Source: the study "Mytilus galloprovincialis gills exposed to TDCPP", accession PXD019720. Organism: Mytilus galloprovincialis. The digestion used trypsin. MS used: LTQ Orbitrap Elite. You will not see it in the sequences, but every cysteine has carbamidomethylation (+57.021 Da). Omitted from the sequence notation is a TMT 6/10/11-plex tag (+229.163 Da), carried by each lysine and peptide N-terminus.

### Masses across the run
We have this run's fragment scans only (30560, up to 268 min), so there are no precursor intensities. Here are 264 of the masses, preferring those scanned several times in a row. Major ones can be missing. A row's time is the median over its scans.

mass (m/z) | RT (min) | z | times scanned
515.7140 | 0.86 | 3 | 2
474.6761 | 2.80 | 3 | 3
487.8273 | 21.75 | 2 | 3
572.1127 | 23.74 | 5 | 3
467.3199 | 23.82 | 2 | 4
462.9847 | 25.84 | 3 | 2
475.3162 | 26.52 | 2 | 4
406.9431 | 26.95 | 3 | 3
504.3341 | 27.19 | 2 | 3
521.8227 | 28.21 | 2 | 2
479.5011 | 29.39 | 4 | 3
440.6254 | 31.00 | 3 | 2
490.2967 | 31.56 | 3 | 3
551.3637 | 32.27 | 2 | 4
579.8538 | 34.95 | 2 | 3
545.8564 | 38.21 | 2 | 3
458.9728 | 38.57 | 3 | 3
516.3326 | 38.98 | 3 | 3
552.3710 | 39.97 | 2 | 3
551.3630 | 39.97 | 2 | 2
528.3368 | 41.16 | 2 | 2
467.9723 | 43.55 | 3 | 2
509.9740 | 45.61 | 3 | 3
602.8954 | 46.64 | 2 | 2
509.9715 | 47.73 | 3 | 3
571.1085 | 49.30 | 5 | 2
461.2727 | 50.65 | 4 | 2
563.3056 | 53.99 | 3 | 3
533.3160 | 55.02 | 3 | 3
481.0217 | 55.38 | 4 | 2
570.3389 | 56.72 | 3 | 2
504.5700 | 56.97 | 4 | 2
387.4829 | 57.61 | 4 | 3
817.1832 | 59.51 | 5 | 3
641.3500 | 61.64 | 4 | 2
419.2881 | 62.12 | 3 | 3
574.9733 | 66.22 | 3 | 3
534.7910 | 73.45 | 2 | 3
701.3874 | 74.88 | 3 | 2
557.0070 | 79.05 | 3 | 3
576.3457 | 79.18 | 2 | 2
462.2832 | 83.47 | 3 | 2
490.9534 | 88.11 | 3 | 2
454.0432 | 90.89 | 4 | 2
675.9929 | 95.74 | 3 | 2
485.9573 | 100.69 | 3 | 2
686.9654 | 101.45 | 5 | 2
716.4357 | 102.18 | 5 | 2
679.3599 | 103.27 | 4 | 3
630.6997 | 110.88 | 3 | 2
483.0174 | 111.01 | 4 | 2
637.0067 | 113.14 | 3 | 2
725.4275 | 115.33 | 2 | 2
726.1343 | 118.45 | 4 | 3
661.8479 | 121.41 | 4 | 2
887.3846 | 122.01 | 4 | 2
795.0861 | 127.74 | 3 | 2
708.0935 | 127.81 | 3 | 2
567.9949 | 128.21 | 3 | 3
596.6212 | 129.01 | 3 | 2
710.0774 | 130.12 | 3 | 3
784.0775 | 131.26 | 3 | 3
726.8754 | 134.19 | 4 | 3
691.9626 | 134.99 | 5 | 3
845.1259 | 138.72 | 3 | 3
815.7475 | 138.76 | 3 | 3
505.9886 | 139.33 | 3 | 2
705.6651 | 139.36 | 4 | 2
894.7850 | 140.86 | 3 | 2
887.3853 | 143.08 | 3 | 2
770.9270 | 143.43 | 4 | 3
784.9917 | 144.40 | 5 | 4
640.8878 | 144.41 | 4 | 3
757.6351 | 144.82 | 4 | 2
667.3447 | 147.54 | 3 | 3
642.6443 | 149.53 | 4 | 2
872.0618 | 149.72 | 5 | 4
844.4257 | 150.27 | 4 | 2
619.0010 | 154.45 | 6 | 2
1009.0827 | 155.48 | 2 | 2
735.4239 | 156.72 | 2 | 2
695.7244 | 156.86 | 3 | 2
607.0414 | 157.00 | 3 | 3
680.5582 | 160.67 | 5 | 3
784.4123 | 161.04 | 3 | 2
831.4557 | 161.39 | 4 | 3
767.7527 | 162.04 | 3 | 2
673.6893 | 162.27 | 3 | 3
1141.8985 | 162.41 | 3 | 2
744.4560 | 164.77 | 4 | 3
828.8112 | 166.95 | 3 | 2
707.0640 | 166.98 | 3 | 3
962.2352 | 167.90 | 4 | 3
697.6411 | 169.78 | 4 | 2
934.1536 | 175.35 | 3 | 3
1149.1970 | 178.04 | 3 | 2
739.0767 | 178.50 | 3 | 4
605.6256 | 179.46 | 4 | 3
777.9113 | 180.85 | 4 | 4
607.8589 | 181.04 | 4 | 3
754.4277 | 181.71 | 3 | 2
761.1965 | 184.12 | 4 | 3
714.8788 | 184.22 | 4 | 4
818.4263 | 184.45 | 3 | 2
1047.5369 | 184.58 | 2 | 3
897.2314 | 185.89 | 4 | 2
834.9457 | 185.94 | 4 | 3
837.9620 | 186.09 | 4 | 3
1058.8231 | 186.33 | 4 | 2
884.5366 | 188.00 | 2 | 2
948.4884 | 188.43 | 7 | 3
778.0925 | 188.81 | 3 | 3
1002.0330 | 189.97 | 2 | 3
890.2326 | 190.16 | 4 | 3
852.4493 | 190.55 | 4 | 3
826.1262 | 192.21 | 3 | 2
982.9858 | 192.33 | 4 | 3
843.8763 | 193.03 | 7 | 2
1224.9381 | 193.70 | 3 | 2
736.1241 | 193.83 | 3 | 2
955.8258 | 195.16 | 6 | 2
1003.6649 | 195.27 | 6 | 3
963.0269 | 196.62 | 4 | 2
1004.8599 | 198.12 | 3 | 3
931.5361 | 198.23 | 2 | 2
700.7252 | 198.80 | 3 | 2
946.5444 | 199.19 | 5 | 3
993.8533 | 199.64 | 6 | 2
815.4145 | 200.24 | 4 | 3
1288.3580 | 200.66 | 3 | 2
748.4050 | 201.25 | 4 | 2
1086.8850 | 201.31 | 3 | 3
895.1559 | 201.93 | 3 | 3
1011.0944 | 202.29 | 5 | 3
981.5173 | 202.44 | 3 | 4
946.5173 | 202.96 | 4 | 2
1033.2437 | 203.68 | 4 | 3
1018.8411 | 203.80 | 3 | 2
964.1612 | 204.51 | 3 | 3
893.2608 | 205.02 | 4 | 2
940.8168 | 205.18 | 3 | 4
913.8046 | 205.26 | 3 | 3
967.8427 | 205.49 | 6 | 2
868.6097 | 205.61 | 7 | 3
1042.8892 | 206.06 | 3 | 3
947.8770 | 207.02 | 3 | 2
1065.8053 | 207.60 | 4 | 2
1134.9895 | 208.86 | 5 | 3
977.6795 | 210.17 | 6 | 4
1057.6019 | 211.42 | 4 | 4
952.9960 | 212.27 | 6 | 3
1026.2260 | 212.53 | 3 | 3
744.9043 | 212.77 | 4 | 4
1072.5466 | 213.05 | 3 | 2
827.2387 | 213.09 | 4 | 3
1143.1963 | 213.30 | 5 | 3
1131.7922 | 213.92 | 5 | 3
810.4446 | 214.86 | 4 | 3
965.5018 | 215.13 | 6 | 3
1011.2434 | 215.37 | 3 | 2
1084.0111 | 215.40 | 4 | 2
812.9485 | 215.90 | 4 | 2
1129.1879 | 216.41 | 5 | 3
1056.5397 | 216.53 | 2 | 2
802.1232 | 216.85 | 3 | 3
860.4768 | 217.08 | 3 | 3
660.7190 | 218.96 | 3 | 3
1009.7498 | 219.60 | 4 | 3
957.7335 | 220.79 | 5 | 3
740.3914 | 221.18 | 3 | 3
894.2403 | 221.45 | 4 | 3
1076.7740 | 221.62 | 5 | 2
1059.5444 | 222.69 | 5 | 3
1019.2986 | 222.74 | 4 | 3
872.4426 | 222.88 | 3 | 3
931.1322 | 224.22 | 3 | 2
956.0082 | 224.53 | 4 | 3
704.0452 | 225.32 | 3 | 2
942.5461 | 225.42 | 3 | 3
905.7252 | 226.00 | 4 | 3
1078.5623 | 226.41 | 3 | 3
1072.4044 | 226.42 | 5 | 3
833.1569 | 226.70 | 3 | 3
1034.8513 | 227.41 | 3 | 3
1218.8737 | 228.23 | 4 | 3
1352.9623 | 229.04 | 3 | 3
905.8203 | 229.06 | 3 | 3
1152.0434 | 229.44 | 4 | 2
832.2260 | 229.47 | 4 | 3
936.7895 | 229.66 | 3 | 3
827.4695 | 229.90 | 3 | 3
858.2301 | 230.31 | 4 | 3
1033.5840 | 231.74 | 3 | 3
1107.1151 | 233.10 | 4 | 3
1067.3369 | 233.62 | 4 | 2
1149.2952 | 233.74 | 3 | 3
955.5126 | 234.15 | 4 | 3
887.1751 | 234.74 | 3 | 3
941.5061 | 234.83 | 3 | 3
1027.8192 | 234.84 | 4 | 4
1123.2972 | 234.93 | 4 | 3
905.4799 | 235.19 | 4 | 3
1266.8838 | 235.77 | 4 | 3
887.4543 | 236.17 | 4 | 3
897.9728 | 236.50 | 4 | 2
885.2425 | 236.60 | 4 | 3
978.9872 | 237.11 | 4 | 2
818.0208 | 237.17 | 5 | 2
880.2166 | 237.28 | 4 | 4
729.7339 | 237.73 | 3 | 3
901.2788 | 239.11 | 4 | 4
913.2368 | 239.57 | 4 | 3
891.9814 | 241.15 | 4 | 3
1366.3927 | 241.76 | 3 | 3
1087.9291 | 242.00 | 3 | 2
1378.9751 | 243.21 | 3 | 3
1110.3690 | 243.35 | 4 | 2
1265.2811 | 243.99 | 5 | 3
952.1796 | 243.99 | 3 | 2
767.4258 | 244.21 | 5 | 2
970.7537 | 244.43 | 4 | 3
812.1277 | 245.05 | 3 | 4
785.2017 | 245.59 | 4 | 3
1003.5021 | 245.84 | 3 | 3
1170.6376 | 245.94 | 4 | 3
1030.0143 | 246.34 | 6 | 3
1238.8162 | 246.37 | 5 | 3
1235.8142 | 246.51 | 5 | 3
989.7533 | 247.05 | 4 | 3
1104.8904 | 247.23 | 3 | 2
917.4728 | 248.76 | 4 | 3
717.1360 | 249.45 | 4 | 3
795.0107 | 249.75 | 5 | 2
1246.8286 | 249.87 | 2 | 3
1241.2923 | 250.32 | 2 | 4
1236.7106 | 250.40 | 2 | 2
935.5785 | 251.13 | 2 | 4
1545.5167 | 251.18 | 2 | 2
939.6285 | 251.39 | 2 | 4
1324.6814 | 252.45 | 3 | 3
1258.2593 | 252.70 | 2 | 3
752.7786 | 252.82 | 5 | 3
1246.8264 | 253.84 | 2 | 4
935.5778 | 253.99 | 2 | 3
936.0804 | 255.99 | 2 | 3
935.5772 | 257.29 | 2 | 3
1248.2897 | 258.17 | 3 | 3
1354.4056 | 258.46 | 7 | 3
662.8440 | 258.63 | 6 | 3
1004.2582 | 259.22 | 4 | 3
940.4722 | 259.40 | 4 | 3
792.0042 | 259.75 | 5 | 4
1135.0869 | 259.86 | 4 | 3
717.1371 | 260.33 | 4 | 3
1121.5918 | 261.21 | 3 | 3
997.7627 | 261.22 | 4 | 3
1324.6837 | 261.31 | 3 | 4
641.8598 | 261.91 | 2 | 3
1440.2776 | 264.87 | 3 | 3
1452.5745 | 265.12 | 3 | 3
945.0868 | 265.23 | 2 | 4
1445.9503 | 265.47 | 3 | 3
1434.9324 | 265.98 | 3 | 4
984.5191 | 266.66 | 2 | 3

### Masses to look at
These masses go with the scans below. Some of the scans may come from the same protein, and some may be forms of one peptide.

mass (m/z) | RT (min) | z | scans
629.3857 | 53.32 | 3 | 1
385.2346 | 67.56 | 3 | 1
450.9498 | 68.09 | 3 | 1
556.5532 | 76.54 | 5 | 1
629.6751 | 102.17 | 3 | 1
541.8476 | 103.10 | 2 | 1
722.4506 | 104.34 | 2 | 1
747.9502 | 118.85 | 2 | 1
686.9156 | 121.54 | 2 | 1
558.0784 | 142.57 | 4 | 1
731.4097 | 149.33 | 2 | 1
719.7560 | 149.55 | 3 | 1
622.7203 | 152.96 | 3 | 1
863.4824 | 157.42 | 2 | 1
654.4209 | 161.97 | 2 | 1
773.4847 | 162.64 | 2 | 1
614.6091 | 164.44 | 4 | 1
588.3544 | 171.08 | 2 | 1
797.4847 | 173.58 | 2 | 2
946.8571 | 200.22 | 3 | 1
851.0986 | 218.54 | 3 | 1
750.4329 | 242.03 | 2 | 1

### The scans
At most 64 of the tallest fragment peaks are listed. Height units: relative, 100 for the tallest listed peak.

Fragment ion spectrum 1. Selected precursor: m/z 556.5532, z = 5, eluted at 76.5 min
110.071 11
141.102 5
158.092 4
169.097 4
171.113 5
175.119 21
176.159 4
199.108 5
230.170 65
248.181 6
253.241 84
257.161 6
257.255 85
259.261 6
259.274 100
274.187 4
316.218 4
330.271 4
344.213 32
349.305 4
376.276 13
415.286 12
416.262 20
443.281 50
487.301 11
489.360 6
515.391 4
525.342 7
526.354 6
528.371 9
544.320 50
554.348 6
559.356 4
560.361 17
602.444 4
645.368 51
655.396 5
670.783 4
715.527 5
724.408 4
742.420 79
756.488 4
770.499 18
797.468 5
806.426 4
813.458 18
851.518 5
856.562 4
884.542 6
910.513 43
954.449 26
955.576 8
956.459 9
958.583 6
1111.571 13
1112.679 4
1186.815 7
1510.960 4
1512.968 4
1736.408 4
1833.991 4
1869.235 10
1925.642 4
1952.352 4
Ion assignments: {"175.119": "y1 +R", "274.187": "y2 +V", "416.262": "y4 +AA", "487.301": "y5 +A", "544.320": "y6 +G", "645.368": "y7 +T", "742.420": "y8 +P", "813.458": "y9 +A", "910.513": "y10 +P", "1186.815": "b4", "756.488": "b7²⁺ +PVE", "1869.235": "b8 +K", "158.092": "y1-NH3", "257.161": "y2-NH3", "724.408": "y8-H2O", "526.354": "internal-KPA", "655.396": "internal-EKPA", "851.518": "internal-PVEKPA", "230.170": "intact tag"}
Top hit: KKIEPVEKPAPTGAAAVR
Confidence: 99%
Competing matches: none found
Source protein: DNA-repair protein XRCC1 (MGAL_10B029532, A0A8B6CU36)

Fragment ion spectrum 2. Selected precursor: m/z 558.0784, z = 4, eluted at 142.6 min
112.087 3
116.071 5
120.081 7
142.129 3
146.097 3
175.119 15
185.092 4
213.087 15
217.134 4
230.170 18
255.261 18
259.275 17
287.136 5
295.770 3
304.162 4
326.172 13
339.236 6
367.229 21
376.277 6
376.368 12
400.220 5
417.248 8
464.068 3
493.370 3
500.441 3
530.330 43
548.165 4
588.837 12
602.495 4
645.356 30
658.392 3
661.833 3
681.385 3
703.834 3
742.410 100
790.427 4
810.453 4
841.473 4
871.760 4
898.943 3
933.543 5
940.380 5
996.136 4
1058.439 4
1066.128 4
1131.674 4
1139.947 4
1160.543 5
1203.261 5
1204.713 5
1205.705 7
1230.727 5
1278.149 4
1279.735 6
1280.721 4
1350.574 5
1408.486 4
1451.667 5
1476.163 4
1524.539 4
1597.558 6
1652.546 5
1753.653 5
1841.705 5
Ion assignments: {"175.119": "y1 +R", "304.162": "y2 +E", "417.248": "y3 +L", "530.330": "y4 +L", "645.356": "y5 +D", "742.410": "y6 +P", "841.473": "y7 +V", "1279.735": "y11", "367.229": "b1 +H", "681.385": "b4 +LSN", "588.837": "b8²⁺", "287.136": "y2-NH3", "400.220": "y3-NH3", "933.543": "b6-NH3", "339.236": "a1", "185.092": "internal-PD-CO", "213.087": "internal-PD", "326.172": "internal-PDL", "112.087": "immonium R-NH3", "230.170": "intact tag"}
Top hit: HLSNLRPEIVVPDLLER
Confidence: 99%
Competing matches: none found
Source protein: Proteasome activator subunit 4 (MGAL_10B050625, A0A8B6DN62)

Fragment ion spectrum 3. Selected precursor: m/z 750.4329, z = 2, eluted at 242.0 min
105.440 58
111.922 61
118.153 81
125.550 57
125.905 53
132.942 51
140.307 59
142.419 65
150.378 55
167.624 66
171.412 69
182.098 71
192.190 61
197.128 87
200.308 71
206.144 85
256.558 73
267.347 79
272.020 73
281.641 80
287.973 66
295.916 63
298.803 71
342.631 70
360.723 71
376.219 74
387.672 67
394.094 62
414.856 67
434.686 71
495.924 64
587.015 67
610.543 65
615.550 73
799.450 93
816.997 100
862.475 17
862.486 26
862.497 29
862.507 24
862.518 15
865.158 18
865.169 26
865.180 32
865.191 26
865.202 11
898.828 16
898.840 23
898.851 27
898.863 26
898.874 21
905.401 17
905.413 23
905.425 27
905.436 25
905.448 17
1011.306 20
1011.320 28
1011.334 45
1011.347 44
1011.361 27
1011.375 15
Ion assignments: no ion series assigned
Top hit: not identified

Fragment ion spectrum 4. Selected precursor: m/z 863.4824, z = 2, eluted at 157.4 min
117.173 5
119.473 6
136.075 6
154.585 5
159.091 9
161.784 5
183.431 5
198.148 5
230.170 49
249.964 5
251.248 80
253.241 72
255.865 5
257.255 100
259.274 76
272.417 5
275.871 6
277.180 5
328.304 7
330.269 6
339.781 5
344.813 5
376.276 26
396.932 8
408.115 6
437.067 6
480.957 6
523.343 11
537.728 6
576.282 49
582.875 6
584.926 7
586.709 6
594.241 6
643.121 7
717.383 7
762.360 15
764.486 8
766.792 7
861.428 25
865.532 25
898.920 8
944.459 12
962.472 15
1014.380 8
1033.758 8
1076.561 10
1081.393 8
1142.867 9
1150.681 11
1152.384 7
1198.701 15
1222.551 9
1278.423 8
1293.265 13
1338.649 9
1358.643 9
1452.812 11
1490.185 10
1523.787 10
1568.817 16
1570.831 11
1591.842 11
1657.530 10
Ion assignments: {"376.276": "y1 +K", "523.343": "y2 +F", "764.486": "y4 +IQ", "865.532": "y5 +T", "1150.681": "y7 +WV", "576.282": "b4", "762.360": "b5 +W", "861.428": "b6 +V", "962.472": "b7 +T", "944.459": "b7-H2O", "159.091": "immonium W", "230.170": "intact tag"}
Top hit: SGSDWVTIQFK
Confidence: 99%
Competing matches: none found
Source protein: Prolyl endopeptidase (MGAL_10B066831, A0A8B6BMG3)

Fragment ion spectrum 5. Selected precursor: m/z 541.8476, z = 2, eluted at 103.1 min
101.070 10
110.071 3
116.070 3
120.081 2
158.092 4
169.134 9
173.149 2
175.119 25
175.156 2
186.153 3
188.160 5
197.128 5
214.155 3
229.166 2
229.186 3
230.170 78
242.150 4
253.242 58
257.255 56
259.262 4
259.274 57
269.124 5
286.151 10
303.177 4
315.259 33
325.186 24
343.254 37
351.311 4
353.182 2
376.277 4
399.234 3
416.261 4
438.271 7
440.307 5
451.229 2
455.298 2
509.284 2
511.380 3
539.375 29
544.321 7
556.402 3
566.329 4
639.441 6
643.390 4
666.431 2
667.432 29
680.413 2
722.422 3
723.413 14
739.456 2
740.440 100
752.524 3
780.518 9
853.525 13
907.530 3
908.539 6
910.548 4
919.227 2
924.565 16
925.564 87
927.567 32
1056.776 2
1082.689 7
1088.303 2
Ion assignments: {"175.119": "y1 +R", "303.177": "y2 +Q", "416.261": "y3 +L", "544.321": "y4 +Q", "643.390": "y5 +V", "740.440": "y6 +P", "343.254": "b1 +L", "440.307": "b2 +P", "539.375": "b3 +V", "667.432": "b4 +Q", "780.518": "b5 +L", "158.092": "y1-NH3", "286.151": "y2-NH3", "399.234": "y3-NH3", "723.413": "y6-NH3", "315.259": "a1", "511.380": "a3", "639.441": "a4", "752.524": "a5", "1082.689": "precursor", "325.186": "internal-PVQ", "438.271": "internal-PVQL", "566.329": "internal-PVQLQ", "101.070": "immonium Q", "230.170": "intact tag"}
Top hit: LPVQLQR
Confidence: 99%
Competing matches: none found
Source protein: Band 7 domain-containing protein (MGAL_10B022044, A0A8B6CWV3)

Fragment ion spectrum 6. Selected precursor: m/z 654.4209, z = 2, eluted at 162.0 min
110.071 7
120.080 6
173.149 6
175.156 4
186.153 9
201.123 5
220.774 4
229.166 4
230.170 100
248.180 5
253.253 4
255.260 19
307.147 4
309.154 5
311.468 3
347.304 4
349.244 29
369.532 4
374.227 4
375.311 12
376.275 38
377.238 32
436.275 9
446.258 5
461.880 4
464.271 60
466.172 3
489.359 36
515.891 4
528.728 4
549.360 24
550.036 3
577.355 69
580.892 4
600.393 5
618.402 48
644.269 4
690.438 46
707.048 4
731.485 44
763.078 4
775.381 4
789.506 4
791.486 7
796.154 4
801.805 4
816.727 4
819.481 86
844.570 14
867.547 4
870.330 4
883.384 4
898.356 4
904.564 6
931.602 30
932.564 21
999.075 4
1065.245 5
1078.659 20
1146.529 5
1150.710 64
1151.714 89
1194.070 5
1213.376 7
Ion assignments: {"376.275": "y1 +K", "489.359": "y2 +L", "618.402": "y3 +E", "731.485": "y4 +L", "844.570": "y5 +L", "931.602": "y6 +S", "377.238": "b1 +F", "464.271": "b2 +S", "577.355": "b3 +L", "690.438": "b4 +L", "819.481": "b5 +E", "932.564": "b6 +L", "600.393": "y3-H2O", "446.258": "b2-H2O", "349.244": "a1", "436.275": "a2", "549.360": "a3", "791.486": "a5", "904.564": "a6", "201.123": "internal-SL", "120.080": "immonium F", "230.170": "intact tag"}
Top hit: FSLLELK
Confidence: 75%
Competing matches: none found

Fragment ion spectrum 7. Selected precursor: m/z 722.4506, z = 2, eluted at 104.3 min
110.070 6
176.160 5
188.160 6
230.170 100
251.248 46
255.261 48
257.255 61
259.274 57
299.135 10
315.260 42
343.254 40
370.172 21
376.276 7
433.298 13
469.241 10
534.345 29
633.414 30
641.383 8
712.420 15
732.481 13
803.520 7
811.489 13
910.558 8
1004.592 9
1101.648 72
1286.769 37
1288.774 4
Ion assignments: {"376.276": "y1 +K", "433.298": "y2 +G", "534.345": "y3 +T", "633.414": "y4 +V", "732.481": "y5 +V", "803.520": "y6 +A", "1004.592": "y8 +SN", "1101.648": "y9 +P", "343.254": "b1 +L", "641.383": "b4 +PSN", "712.420": "b5 +A", "811.489": "b6 +V", "910.558": "b7 +V", "315.260": "a1", "299.135": "internal-PSN", "370.172": "internal-PSNA", "469.241": "internal-PSNAV", "230.170": "intact tag"}
Top hit: LPSNAVVTGK
Confidence: 99%
Competing matches: none found
Source protein: Melanoma-associated antigen p97 (MGAL_10B061956, A0A8B6ENF7)

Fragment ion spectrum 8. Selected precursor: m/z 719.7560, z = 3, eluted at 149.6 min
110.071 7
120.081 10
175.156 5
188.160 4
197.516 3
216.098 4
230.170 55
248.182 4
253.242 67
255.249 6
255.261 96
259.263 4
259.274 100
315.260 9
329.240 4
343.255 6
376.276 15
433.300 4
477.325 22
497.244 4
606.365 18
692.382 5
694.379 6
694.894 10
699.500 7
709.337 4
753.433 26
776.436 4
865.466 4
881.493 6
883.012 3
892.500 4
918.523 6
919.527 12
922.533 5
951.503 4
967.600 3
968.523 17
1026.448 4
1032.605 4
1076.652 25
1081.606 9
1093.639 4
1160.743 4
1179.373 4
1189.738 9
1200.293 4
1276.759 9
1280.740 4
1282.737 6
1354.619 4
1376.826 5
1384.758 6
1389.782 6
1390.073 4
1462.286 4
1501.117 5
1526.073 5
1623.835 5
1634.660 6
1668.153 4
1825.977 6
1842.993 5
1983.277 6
Ion assignments: {"376.276": "y1 +K", "477.325": "y2 +T", "606.365": "y3 +E", "753.433": "y4 +F", "881.493": "y5 +Q", "968.523": "y6 +S", "1081.606": "y7 +L", "343.255": "b1 +I", "1076.652": "b5", "1189.738": "b6 +L", "1276.759": "b7 +S", "951.503": "y6-NH3", "315.260": "a1", "120.081": "immonium F", "230.170": "intact tag"}
Top hit: IKNFDLSQFETK
Confidence: 99%
Competing matches: none found
Source protein: Prolyl endopeptidase (MGAL_10B066831, A0A8B6BMG3)

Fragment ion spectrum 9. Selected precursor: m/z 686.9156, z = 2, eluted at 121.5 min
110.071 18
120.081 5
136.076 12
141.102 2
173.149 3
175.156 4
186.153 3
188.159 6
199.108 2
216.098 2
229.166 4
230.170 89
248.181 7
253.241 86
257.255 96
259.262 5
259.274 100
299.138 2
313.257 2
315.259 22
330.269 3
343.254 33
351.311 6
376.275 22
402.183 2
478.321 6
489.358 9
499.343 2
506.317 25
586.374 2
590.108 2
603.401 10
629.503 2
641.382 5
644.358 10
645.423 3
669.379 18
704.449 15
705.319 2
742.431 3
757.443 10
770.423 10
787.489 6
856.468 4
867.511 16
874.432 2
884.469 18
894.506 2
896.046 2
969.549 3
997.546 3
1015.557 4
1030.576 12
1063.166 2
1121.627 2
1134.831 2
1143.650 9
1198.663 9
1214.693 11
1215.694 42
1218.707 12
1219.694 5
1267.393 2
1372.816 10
Ion assignments: {"376.275": "y1 +K", "489.358": "y2 +L", "603.401": "y3 +N", "704.449": "y4 +T", "867.511": "y5 +Y", "1030.576": "y6 +Y", "343.254": "b1 +L", "506.317": "b2 +Y", "669.379": "b3 +Y", "770.423": "b4 +T", "884.469": "b5 +N", "997.546": "b6 +L", "586.374": "y3-NH3", "315.259": "a1", "478.321": "a2", "641.382": "a3", "742.431": "a4", "856.468": "a5", "1372.816": "precursor", "136.076": "immonium Y", "230.170": "intact tag"}
Top hit: LYYTNLK
Confidence: 99%
Competing matches: none found
Source protein: Prolyl endopeptidase (MGAL_10B066831, A0A8B6BMG3)

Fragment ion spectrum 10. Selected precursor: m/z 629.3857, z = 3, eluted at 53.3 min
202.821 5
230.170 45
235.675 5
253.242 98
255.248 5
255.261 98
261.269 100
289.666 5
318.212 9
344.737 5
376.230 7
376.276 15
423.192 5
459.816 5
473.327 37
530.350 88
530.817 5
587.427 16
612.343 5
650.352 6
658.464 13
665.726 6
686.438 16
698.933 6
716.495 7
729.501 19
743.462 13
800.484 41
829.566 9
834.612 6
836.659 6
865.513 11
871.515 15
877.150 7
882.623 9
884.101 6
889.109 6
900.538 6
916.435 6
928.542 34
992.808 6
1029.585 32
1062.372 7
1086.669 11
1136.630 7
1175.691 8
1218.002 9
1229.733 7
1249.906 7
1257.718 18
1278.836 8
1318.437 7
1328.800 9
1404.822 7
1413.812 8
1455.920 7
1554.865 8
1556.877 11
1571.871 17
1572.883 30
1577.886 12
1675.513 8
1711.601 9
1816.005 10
Ion assignments: {"376.276": "y1 +K", "473.327": "y2 +P", "530.350": "y3 +G", "686.438": "y5 +GV", "743.462": "y6 +G", "800.484": "y7 +G", "871.515": "y8 +A", "928.542": "y9 +G", "1029.585": "y10 +T", "587.427": "b1 +K", "658.464": "b2 +A", "729.501": "b3 +A", "1086.669": "b7", "1257.718": "b10 +GGG", "1413.812": "b12 +VG", "1229.733": "a10", "230.170": "intact tag"}
Top hit: KAAQTGAGGGVGPK
Confidence: 99%
Competing matches: none found
Source protein: Trichohyalin-plectin-homology domain-containing protein (MGAL_10B032297, A0A8B6CA14)

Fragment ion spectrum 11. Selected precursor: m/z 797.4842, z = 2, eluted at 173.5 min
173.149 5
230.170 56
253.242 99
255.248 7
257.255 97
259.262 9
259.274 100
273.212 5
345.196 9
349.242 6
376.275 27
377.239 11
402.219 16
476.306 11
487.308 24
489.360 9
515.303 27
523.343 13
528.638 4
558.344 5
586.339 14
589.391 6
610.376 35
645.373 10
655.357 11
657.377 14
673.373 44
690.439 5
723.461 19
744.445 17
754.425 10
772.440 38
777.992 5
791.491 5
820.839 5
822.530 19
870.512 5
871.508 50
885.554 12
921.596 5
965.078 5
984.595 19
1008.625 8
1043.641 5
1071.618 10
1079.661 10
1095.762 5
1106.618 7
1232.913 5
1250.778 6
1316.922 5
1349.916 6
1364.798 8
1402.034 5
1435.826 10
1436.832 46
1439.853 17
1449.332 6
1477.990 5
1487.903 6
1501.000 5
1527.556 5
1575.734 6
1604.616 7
Ion assignments: {"376.275": "y1 +K", "523.343": "y2 +F", "610.376": "y3 +S", "723.461": "y4 +I", "822.530": "y5 +V", "921.596": "y6 +V", "1008.625": "y7 +S", "1079.661": "y8 +A", "345.196": "b1 +D", "402.219": "b2 +G", "515.303": "b3 +I", "586.339": "b4 +A", "673.373": "b5 +S", "772.440": "b6 +V", "871.508": "b7 +V", "984.595": "b8 +I", "1071.618": "b9 +S", "655.357": "b5-H2O", "754.425": "b6-H2O", "487.308": "a3", "558.344": "a4", "645.373": "a5", "744.445": "a6", "230.170": "intact tag"}
Top hit: DGIASVVISFK
Confidence: 99%
Competing matches: none found
Source protein: Glucose-6-phosphate 1-dehydrogenase (MGAL_10B052569, A0A8B6F4F8)

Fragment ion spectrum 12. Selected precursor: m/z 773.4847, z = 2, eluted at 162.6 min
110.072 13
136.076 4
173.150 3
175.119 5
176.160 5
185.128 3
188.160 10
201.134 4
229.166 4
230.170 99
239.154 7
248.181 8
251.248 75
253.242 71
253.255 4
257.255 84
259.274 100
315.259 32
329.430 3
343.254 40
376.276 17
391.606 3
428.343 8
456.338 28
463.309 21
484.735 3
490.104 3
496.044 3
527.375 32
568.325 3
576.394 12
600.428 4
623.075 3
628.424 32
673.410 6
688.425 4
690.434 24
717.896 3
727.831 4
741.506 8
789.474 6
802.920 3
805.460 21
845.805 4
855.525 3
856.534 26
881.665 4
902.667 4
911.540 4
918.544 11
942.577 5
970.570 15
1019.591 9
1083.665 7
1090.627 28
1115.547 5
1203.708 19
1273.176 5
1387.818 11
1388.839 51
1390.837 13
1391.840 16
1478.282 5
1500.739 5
Ion assignments: {"376.276": "y1 +K", "463.309": "y2 +S", "576.394": "y3 +L", "690.434": "y4 +N", "805.460": "y5 +D", "918.544": "y6 +I", "1019.591": "y7 +T", "1090.627": "y8 +A", "1203.708": "y9 +L", "343.254": "b1 +L", "456.338": "b2 +L", "527.375": "b3 +A", "628.424": "b4 +T", "741.506": "b5 +I", "856.534": "b6 +D", "970.570": "b7 +N", "1083.665": "b8 +L", "673.410": "y4-NH3", "315.259": "a1", "428.343": "a2", "600.428": "a4", "942.577": "a7", "230.170": "intact tag"}
Top hit: LLATIDNLSK
Confidence: 99%
Competing matches: none found
Source protein: Glycine--tRNA ligase (MGAL_10B063688, A0A8B6D126)

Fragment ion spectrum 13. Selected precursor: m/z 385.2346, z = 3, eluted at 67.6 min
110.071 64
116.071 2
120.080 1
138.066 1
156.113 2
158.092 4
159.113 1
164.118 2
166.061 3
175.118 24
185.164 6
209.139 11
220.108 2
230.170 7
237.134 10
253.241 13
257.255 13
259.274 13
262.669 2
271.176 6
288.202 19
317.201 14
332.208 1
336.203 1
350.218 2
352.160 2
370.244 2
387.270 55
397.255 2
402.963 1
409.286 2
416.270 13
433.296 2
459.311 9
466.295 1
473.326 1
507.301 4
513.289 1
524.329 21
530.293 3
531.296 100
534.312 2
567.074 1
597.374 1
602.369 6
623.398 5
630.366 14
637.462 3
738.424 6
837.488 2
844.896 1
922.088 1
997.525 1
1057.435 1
Ion assignments: {"175.118": "y1 +R", "387.270": "y3 +IV", "524.329": "y4 +H", "262.669": "y4²⁺", "837.488": "y7 +IEA", "317.201": "b1 +S", "630.366": "b4 +IEA", "158.092": "y1-NH3", "370.244": "y3-NH3", "507.301": "y4-NH3", "602.369": "a4", "350.218": "internal-HIV", "110.071": "immonium H", "230.170": "intact tag"}
Top hit: SIEAHIVR
Confidence: 80%
Competing matches: SIEAHVIR (15%)
The order of two neighbouring residues is in doubt.
Source protein: Putative C1q domain containing protein MgC1q60 (MgC1q60, F0V497), if the peptide is right

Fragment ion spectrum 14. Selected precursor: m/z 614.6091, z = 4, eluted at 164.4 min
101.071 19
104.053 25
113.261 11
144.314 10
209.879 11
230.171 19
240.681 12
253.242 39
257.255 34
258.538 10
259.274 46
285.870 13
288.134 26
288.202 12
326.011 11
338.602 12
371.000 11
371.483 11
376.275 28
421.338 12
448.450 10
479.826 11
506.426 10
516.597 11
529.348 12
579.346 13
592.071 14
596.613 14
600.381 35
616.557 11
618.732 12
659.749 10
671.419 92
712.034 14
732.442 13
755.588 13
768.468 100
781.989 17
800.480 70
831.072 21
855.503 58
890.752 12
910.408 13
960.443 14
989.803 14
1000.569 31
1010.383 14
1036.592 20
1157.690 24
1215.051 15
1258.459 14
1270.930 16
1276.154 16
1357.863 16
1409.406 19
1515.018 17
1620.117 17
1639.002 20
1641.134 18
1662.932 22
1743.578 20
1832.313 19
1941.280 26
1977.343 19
Ion assignments: {"288.202": "y2 +LR", "529.348": "y4 +IQ", "600.381": "y5 +A", "671.419": "y6 +A", "768.468": "y7 +P", "855.503": "y8 +S", "1157.690": "b7", "579.346": "b7²⁺", "1036.592": "y10-H2O", "101.071": "immonium Q", "104.053": "immonium M", "230.171": "intact tag"}
Top hit: ALKEAADIMAQSPAAIQLR
Confidence: 90%
Competing matches: none found
Source protein: Band 7 domain-containing protein (MGAL_10B022044, A0A8B6CWV3)

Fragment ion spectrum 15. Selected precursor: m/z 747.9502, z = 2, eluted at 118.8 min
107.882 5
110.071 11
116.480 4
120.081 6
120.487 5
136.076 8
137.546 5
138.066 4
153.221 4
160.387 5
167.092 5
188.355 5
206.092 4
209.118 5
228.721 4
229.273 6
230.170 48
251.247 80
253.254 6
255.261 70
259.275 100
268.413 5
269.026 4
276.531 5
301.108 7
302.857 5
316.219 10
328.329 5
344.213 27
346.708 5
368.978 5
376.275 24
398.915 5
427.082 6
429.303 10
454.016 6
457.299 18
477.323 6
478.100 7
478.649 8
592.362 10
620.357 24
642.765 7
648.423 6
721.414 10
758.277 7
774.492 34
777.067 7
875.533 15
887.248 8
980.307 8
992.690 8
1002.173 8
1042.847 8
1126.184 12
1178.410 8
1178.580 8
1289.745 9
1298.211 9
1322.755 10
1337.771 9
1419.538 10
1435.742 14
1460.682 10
Ion assignments: {"376.275": "y1 +K", "477.323": "y2 +T", "774.492": "y5 +PSL", "875.533": "y6 +T", "344.213": "b1 +N", "457.299": "b2 +L", "620.357": "b3 +Y", "721.414": "b4 +T", "316.219": "a1", "429.303": "a2", "592.362": "a3", "136.076": "immonium Y", "230.170": "intact tag"}
Top hit: NLYTPSLTK
Confidence: 99%
Competing matches: none found
Source protein: Uncharacterized protein (MGAL_10B064436, A0A8B6EPN6)

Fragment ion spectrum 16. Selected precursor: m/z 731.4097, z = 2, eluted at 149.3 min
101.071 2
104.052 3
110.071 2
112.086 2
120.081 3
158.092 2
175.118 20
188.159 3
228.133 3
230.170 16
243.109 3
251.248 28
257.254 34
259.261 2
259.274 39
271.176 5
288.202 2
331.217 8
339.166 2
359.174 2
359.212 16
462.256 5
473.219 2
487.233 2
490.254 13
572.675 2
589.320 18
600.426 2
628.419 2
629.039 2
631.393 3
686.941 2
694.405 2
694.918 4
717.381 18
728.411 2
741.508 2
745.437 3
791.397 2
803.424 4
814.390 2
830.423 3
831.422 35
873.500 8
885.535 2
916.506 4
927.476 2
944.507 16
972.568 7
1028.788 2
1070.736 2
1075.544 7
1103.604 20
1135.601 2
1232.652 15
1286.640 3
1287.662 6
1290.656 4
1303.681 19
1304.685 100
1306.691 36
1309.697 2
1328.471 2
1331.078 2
Ion assignments: {"175.118": "y1 +R", "288.202": "y2 +L", "631.393": "y5 +LMV", "745.437": "y6 +N", "873.500": "y7 +Q", "972.568": "y8 +V", "1103.604": "y9 +M", "359.212": "b1 +E", "490.254": "b2 +M", "589.320": "b3 +V", "717.381": "b4 +Q", "831.422": "b5 +N", "944.507": "b6 +L", "1075.544": "b7 +M", "158.092": "y1-NH3", "271.176": "y2-NH3", "728.411": "y6-NH3", "814.390": "b5-NH3", "927.476": "b6-NH3", "331.217": "a1", "462.256": "a2", "803.424": "a5", "916.506": "a6", "359.174": "internal-MVQ", "473.219": "internal-MVQN", "487.233": "internal-QNLM", "101.071": "immonium Q", "104.052": "immonium M", "112.086": "immonium R-NH3", "230.170": "intact tag"}
Top hit: EMVQNLMVLR
Confidence: 99%
Competing matches: none found
Source protein: Glucose-6-phosphate 1-dehydrogenase (MGAL_10B052569, A0A8B6F4F8)

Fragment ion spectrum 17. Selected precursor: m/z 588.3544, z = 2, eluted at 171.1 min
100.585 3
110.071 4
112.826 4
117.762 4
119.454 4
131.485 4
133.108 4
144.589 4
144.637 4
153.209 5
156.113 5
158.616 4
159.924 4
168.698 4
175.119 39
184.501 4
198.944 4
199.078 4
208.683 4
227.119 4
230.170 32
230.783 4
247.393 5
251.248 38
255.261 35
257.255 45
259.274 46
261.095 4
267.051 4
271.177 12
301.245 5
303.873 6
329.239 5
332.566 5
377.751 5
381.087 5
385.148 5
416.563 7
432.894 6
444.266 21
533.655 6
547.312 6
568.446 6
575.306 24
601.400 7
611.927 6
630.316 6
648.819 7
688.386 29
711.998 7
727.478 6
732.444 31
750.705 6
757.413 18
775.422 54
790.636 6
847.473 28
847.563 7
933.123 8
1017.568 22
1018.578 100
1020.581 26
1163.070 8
Ion assignments: {"175.119": "y1 +R", "601.400": "y5", "732.444": "y6 +M", "847.473": "y7 +D", "329.239": "b1 +V", "444.266": "b2 +D", "575.306": "b3 +M", "688.386": "b4 +L", "775.422": "b5 +S", "271.177": "y2-NH3", "757.413": "b5-H2O", "301.245": "a1", "547.312": "a3", "230.170": "intact tag"}
Top hit: VDMLSILR
Confidence: 90%
Competing matches: none found
Source protein: Glucose-6-phosphate 1-dehydrogenase (MGAL_10B052569, A0A8B6F4F8)

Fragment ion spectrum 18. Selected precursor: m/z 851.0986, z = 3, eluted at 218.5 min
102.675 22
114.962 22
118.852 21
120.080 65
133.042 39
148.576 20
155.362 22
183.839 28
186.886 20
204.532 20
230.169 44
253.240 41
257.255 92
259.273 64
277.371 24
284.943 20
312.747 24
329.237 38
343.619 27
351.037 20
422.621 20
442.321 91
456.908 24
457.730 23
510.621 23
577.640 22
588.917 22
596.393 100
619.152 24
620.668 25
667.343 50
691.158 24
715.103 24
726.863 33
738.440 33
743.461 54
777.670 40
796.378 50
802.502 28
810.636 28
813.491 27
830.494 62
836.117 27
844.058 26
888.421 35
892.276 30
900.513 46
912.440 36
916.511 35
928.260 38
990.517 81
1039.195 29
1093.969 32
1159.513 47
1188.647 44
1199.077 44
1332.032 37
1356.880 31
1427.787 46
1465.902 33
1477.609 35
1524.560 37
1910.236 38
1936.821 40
Ion assignments: {"667.343": "y3 +CMK", "796.378": "y4 +E", "1159.513": "y7 +DTF", "329.237": "b1 +V", "442.321": "b2 +I", "596.393": "b4 +PG", "743.461": "b5 +F", "830.494": "b6 +S", "990.517": "b7 +C", "1188.647": "b9 +VV", "802.502": "a6", "120.080": "immonium F", "133.042": "immonium C(cam)", "230.169": "intact tag"}
Top hit: VIPGFSCVVGFDTFECMK
Confidence: 99%
Competing matches: none found
Source protein: Melanoma-associated antigen p97 (MGAL_10B061956, A0A8B6ENF7)

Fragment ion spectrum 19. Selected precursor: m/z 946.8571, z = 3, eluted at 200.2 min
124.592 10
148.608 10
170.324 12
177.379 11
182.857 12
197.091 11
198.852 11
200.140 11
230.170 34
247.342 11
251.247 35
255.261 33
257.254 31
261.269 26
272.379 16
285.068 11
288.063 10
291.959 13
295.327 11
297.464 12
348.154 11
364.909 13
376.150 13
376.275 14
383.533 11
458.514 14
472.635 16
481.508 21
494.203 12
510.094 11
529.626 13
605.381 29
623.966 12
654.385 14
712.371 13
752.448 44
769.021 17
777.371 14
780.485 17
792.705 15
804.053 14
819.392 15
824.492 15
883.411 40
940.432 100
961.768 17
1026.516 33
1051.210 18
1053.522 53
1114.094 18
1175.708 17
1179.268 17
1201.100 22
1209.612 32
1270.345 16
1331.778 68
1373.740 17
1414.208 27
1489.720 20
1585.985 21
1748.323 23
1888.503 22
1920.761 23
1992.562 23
Ion assignments: no ion series assigned
Top hit: unknown

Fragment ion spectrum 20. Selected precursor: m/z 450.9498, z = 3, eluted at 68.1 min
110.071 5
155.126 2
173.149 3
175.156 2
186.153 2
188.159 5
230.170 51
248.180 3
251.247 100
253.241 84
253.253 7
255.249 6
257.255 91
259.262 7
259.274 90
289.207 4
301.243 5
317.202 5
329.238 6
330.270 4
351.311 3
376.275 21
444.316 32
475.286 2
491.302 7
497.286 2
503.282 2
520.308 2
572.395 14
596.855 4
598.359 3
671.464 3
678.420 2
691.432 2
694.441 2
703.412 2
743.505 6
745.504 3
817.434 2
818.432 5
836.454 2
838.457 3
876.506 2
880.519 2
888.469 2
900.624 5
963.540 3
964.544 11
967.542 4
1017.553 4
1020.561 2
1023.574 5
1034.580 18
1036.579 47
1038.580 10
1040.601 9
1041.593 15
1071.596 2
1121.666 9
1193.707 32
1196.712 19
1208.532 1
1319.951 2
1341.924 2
Ion assignments: no ion series assigned
Top hit: not identified

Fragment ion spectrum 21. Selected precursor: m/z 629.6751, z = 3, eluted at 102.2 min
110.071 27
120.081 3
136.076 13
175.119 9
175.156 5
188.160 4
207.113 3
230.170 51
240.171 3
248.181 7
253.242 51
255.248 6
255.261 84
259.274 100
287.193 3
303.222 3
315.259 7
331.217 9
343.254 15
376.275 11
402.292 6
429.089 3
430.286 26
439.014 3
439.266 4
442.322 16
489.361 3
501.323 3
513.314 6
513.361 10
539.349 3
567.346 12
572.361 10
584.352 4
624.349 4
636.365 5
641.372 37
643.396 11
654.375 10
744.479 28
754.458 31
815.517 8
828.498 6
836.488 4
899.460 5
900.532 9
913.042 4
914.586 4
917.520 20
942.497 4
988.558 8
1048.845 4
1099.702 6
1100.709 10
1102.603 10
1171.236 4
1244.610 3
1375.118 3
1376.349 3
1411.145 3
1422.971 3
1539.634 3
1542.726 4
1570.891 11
Ion assignments: {"175.119": "y1 +R", "513.314": "y5", "584.352": "y6 +A", "641.372": "y7 +G", "754.458": "y8 +L", "917.520": "y9 +Y", "988.558": "y10 +A", "1102.603": "y11 +N", "331.217": "b1 +T", "430.286": "b2 +V", "567.346": "b3 +H", "654.375": "b4 +S", "899.460": "b6 +MN", "439.266": "y4-NH3", "624.349": "y7-NH3", "636.365": "b4-H2O", "303.222": "a1", "402.292": "a2", "539.349": "a3", "110.071": "immonium H", "136.076": "immonium Y", "230.170": "intact tag"}
Top hit: TVHSMNAYLGAGPIAR
Confidence: 99%
Competing matches: none found
Source protein: Acyclic terpene utilisation N-terminal domain-containing protein (MGAL_10B047402, A0A8B6HD83)
Probable co-eluting peptide: LVAPATVK [z=2] - y1 376.275, b2 442.322, b3 513.361, y5 744.479, y6 815.517, y7 914.586

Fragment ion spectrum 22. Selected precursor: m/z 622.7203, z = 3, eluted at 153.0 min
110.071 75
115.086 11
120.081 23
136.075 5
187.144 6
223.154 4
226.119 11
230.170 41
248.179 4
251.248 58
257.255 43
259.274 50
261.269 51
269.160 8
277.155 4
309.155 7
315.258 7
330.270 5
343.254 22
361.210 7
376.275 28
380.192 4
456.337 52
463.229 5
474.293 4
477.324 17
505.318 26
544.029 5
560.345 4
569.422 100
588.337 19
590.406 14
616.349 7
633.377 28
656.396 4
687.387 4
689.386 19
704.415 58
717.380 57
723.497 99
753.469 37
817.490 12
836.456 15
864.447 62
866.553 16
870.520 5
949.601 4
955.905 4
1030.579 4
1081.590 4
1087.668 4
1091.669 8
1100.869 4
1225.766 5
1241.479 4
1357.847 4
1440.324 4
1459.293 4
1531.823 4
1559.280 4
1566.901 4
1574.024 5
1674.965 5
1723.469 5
Ion assignments: {"376.275": "y1 +K", "505.318": "y2 +E", "633.377": "y3 +Q", "704.415": "y4 +A", "817.490": "y5 +I", "343.254": "b1 +I", "456.337": "b2 +I", "569.422": "b3 +L", "723.497": "b5 +PG", "616.349": "y3-NH3", "687.387": "y4-NH3", "315.258": "a1", "380.192": "internal-PGPQ", "230.170": "intact tag"}
Top hit: IILPGPQTIAQEK
Confidence: 99%
Competing matches: none found
Source protein: Thymosin beta (MGAL_10B004180, A0A8B6DGC1)
Probable co-eluting peptide: MINEFHIYLTK [z=3] - b2 474.293, y2 477.324, b3 588.337, y3 590.406, b4 717.380, y4 753.469, b5 864.447, y5 866.553

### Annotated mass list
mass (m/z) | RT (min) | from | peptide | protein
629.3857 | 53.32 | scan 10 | KAAQTGAGGGVGPK | Trichohyalin-plectin-homology domain-containing protein (A0A8B6CA14)
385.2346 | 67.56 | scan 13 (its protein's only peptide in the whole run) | SIEAHIVR (uncertain) | MgC1q60, if the peptide is right (rests on one peptide)
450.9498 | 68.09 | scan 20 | unassigned | -
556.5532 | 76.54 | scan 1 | KKIEPVEKPAPTGAAAVR | DNA-repair protein XRCC1 (A0A8B6CU36)
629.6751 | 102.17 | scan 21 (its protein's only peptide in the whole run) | TVHSMNAYLGAGPIAR | Acyclic terpene utilisation N-terminal domain-containing protein (A0A8B6HD83) (rests on one peptide)
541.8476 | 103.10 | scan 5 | LPVQLQR | Band 7 domain-containing protein (A0A8B6CWV3)
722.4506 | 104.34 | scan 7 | LPSNAVVTGK | Melanoma-associated antigen p97 (A0A8B6ENF7)
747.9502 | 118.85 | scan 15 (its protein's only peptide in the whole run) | NLYTPSLTK | Uncharacterized protein (A0A8B6EPN6) (rests on one peptide)
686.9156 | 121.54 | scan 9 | LYYTNLK | Prolyl endopeptidase (A0A8B6BMG3)
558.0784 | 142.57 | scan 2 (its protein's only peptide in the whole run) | HLSNLRPEIVVPDLLER | Proteasome activator subunit 4 (A0A8B6DN62) (rests on one peptide)
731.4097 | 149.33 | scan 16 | EMVQNLMVLR | Glucose-6-phosphate 1-dehydrogenase (A0A8B6F4F8)
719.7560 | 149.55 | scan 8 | IKNFDLSQFETK | Prolyl endopeptidase (A0A8B6BMG3)
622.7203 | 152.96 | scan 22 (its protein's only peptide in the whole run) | IILPGPQTIAQEK | Thymosin beta (A0A8B6DGC1) (rests on one peptide)
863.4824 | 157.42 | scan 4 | SGSDWVTIQFK | Prolyl endopeptidase (A0A8B6BMG3)
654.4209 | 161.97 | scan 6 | FSLLELK (uncertain) | -
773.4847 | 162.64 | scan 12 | LLATIDNLSK | Glycine--tRNA ligase (A0A8B6D126)
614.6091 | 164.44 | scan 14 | ALKEAADIMAQSPAAIQLR | Band 7 domain-containing protein (A0A8B6CWV3)
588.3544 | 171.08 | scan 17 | VDMLSILR | Glucose-6-phosphate 1-dehydrogenase (A0A8B6F4F8)
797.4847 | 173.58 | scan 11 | DGIASVVISFK | Glucose-6-phosphate 1-dehydrogenase (A0A8B6F4F8)
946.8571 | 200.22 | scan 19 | unassigned | -
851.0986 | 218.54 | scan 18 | VIPGFSCVVGFDTFECMK | Melanoma-associated antigen p97 (A0A8B6ENF7)
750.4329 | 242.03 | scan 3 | unassigned | -

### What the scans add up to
- Scans 4, 8 and 9: 3 peptides of Prolyl endopeptidase (MGAL_10B066831, A0A8B6BMG3). These scans cover residues 145-155, 260-266 and 426-437 of its 708 residues.
- Scans 5 and 14: 2 peptides of Band 7 domain-containing protein (MGAL_10B022044, A0A8B6CWV3). These scans cover residues 184-190 and 218-236 of its 267 residues.
- Scans 7 and 18: 2 peptides of Melanoma-associated antigen p97 (MGAL_10B061956, A0A8B6ENF7). These scans cover residues 55-72 and 661-670 of its 777 residues.
- Scans 11, 16 and 17: 3 peptides of Glucose-6-phosphate 1-dehydrogenase (MGAL_10B052569, A0A8B6F4F8). These scans cover residues 47-54, 238-247 and 260-270 of its 552 residues.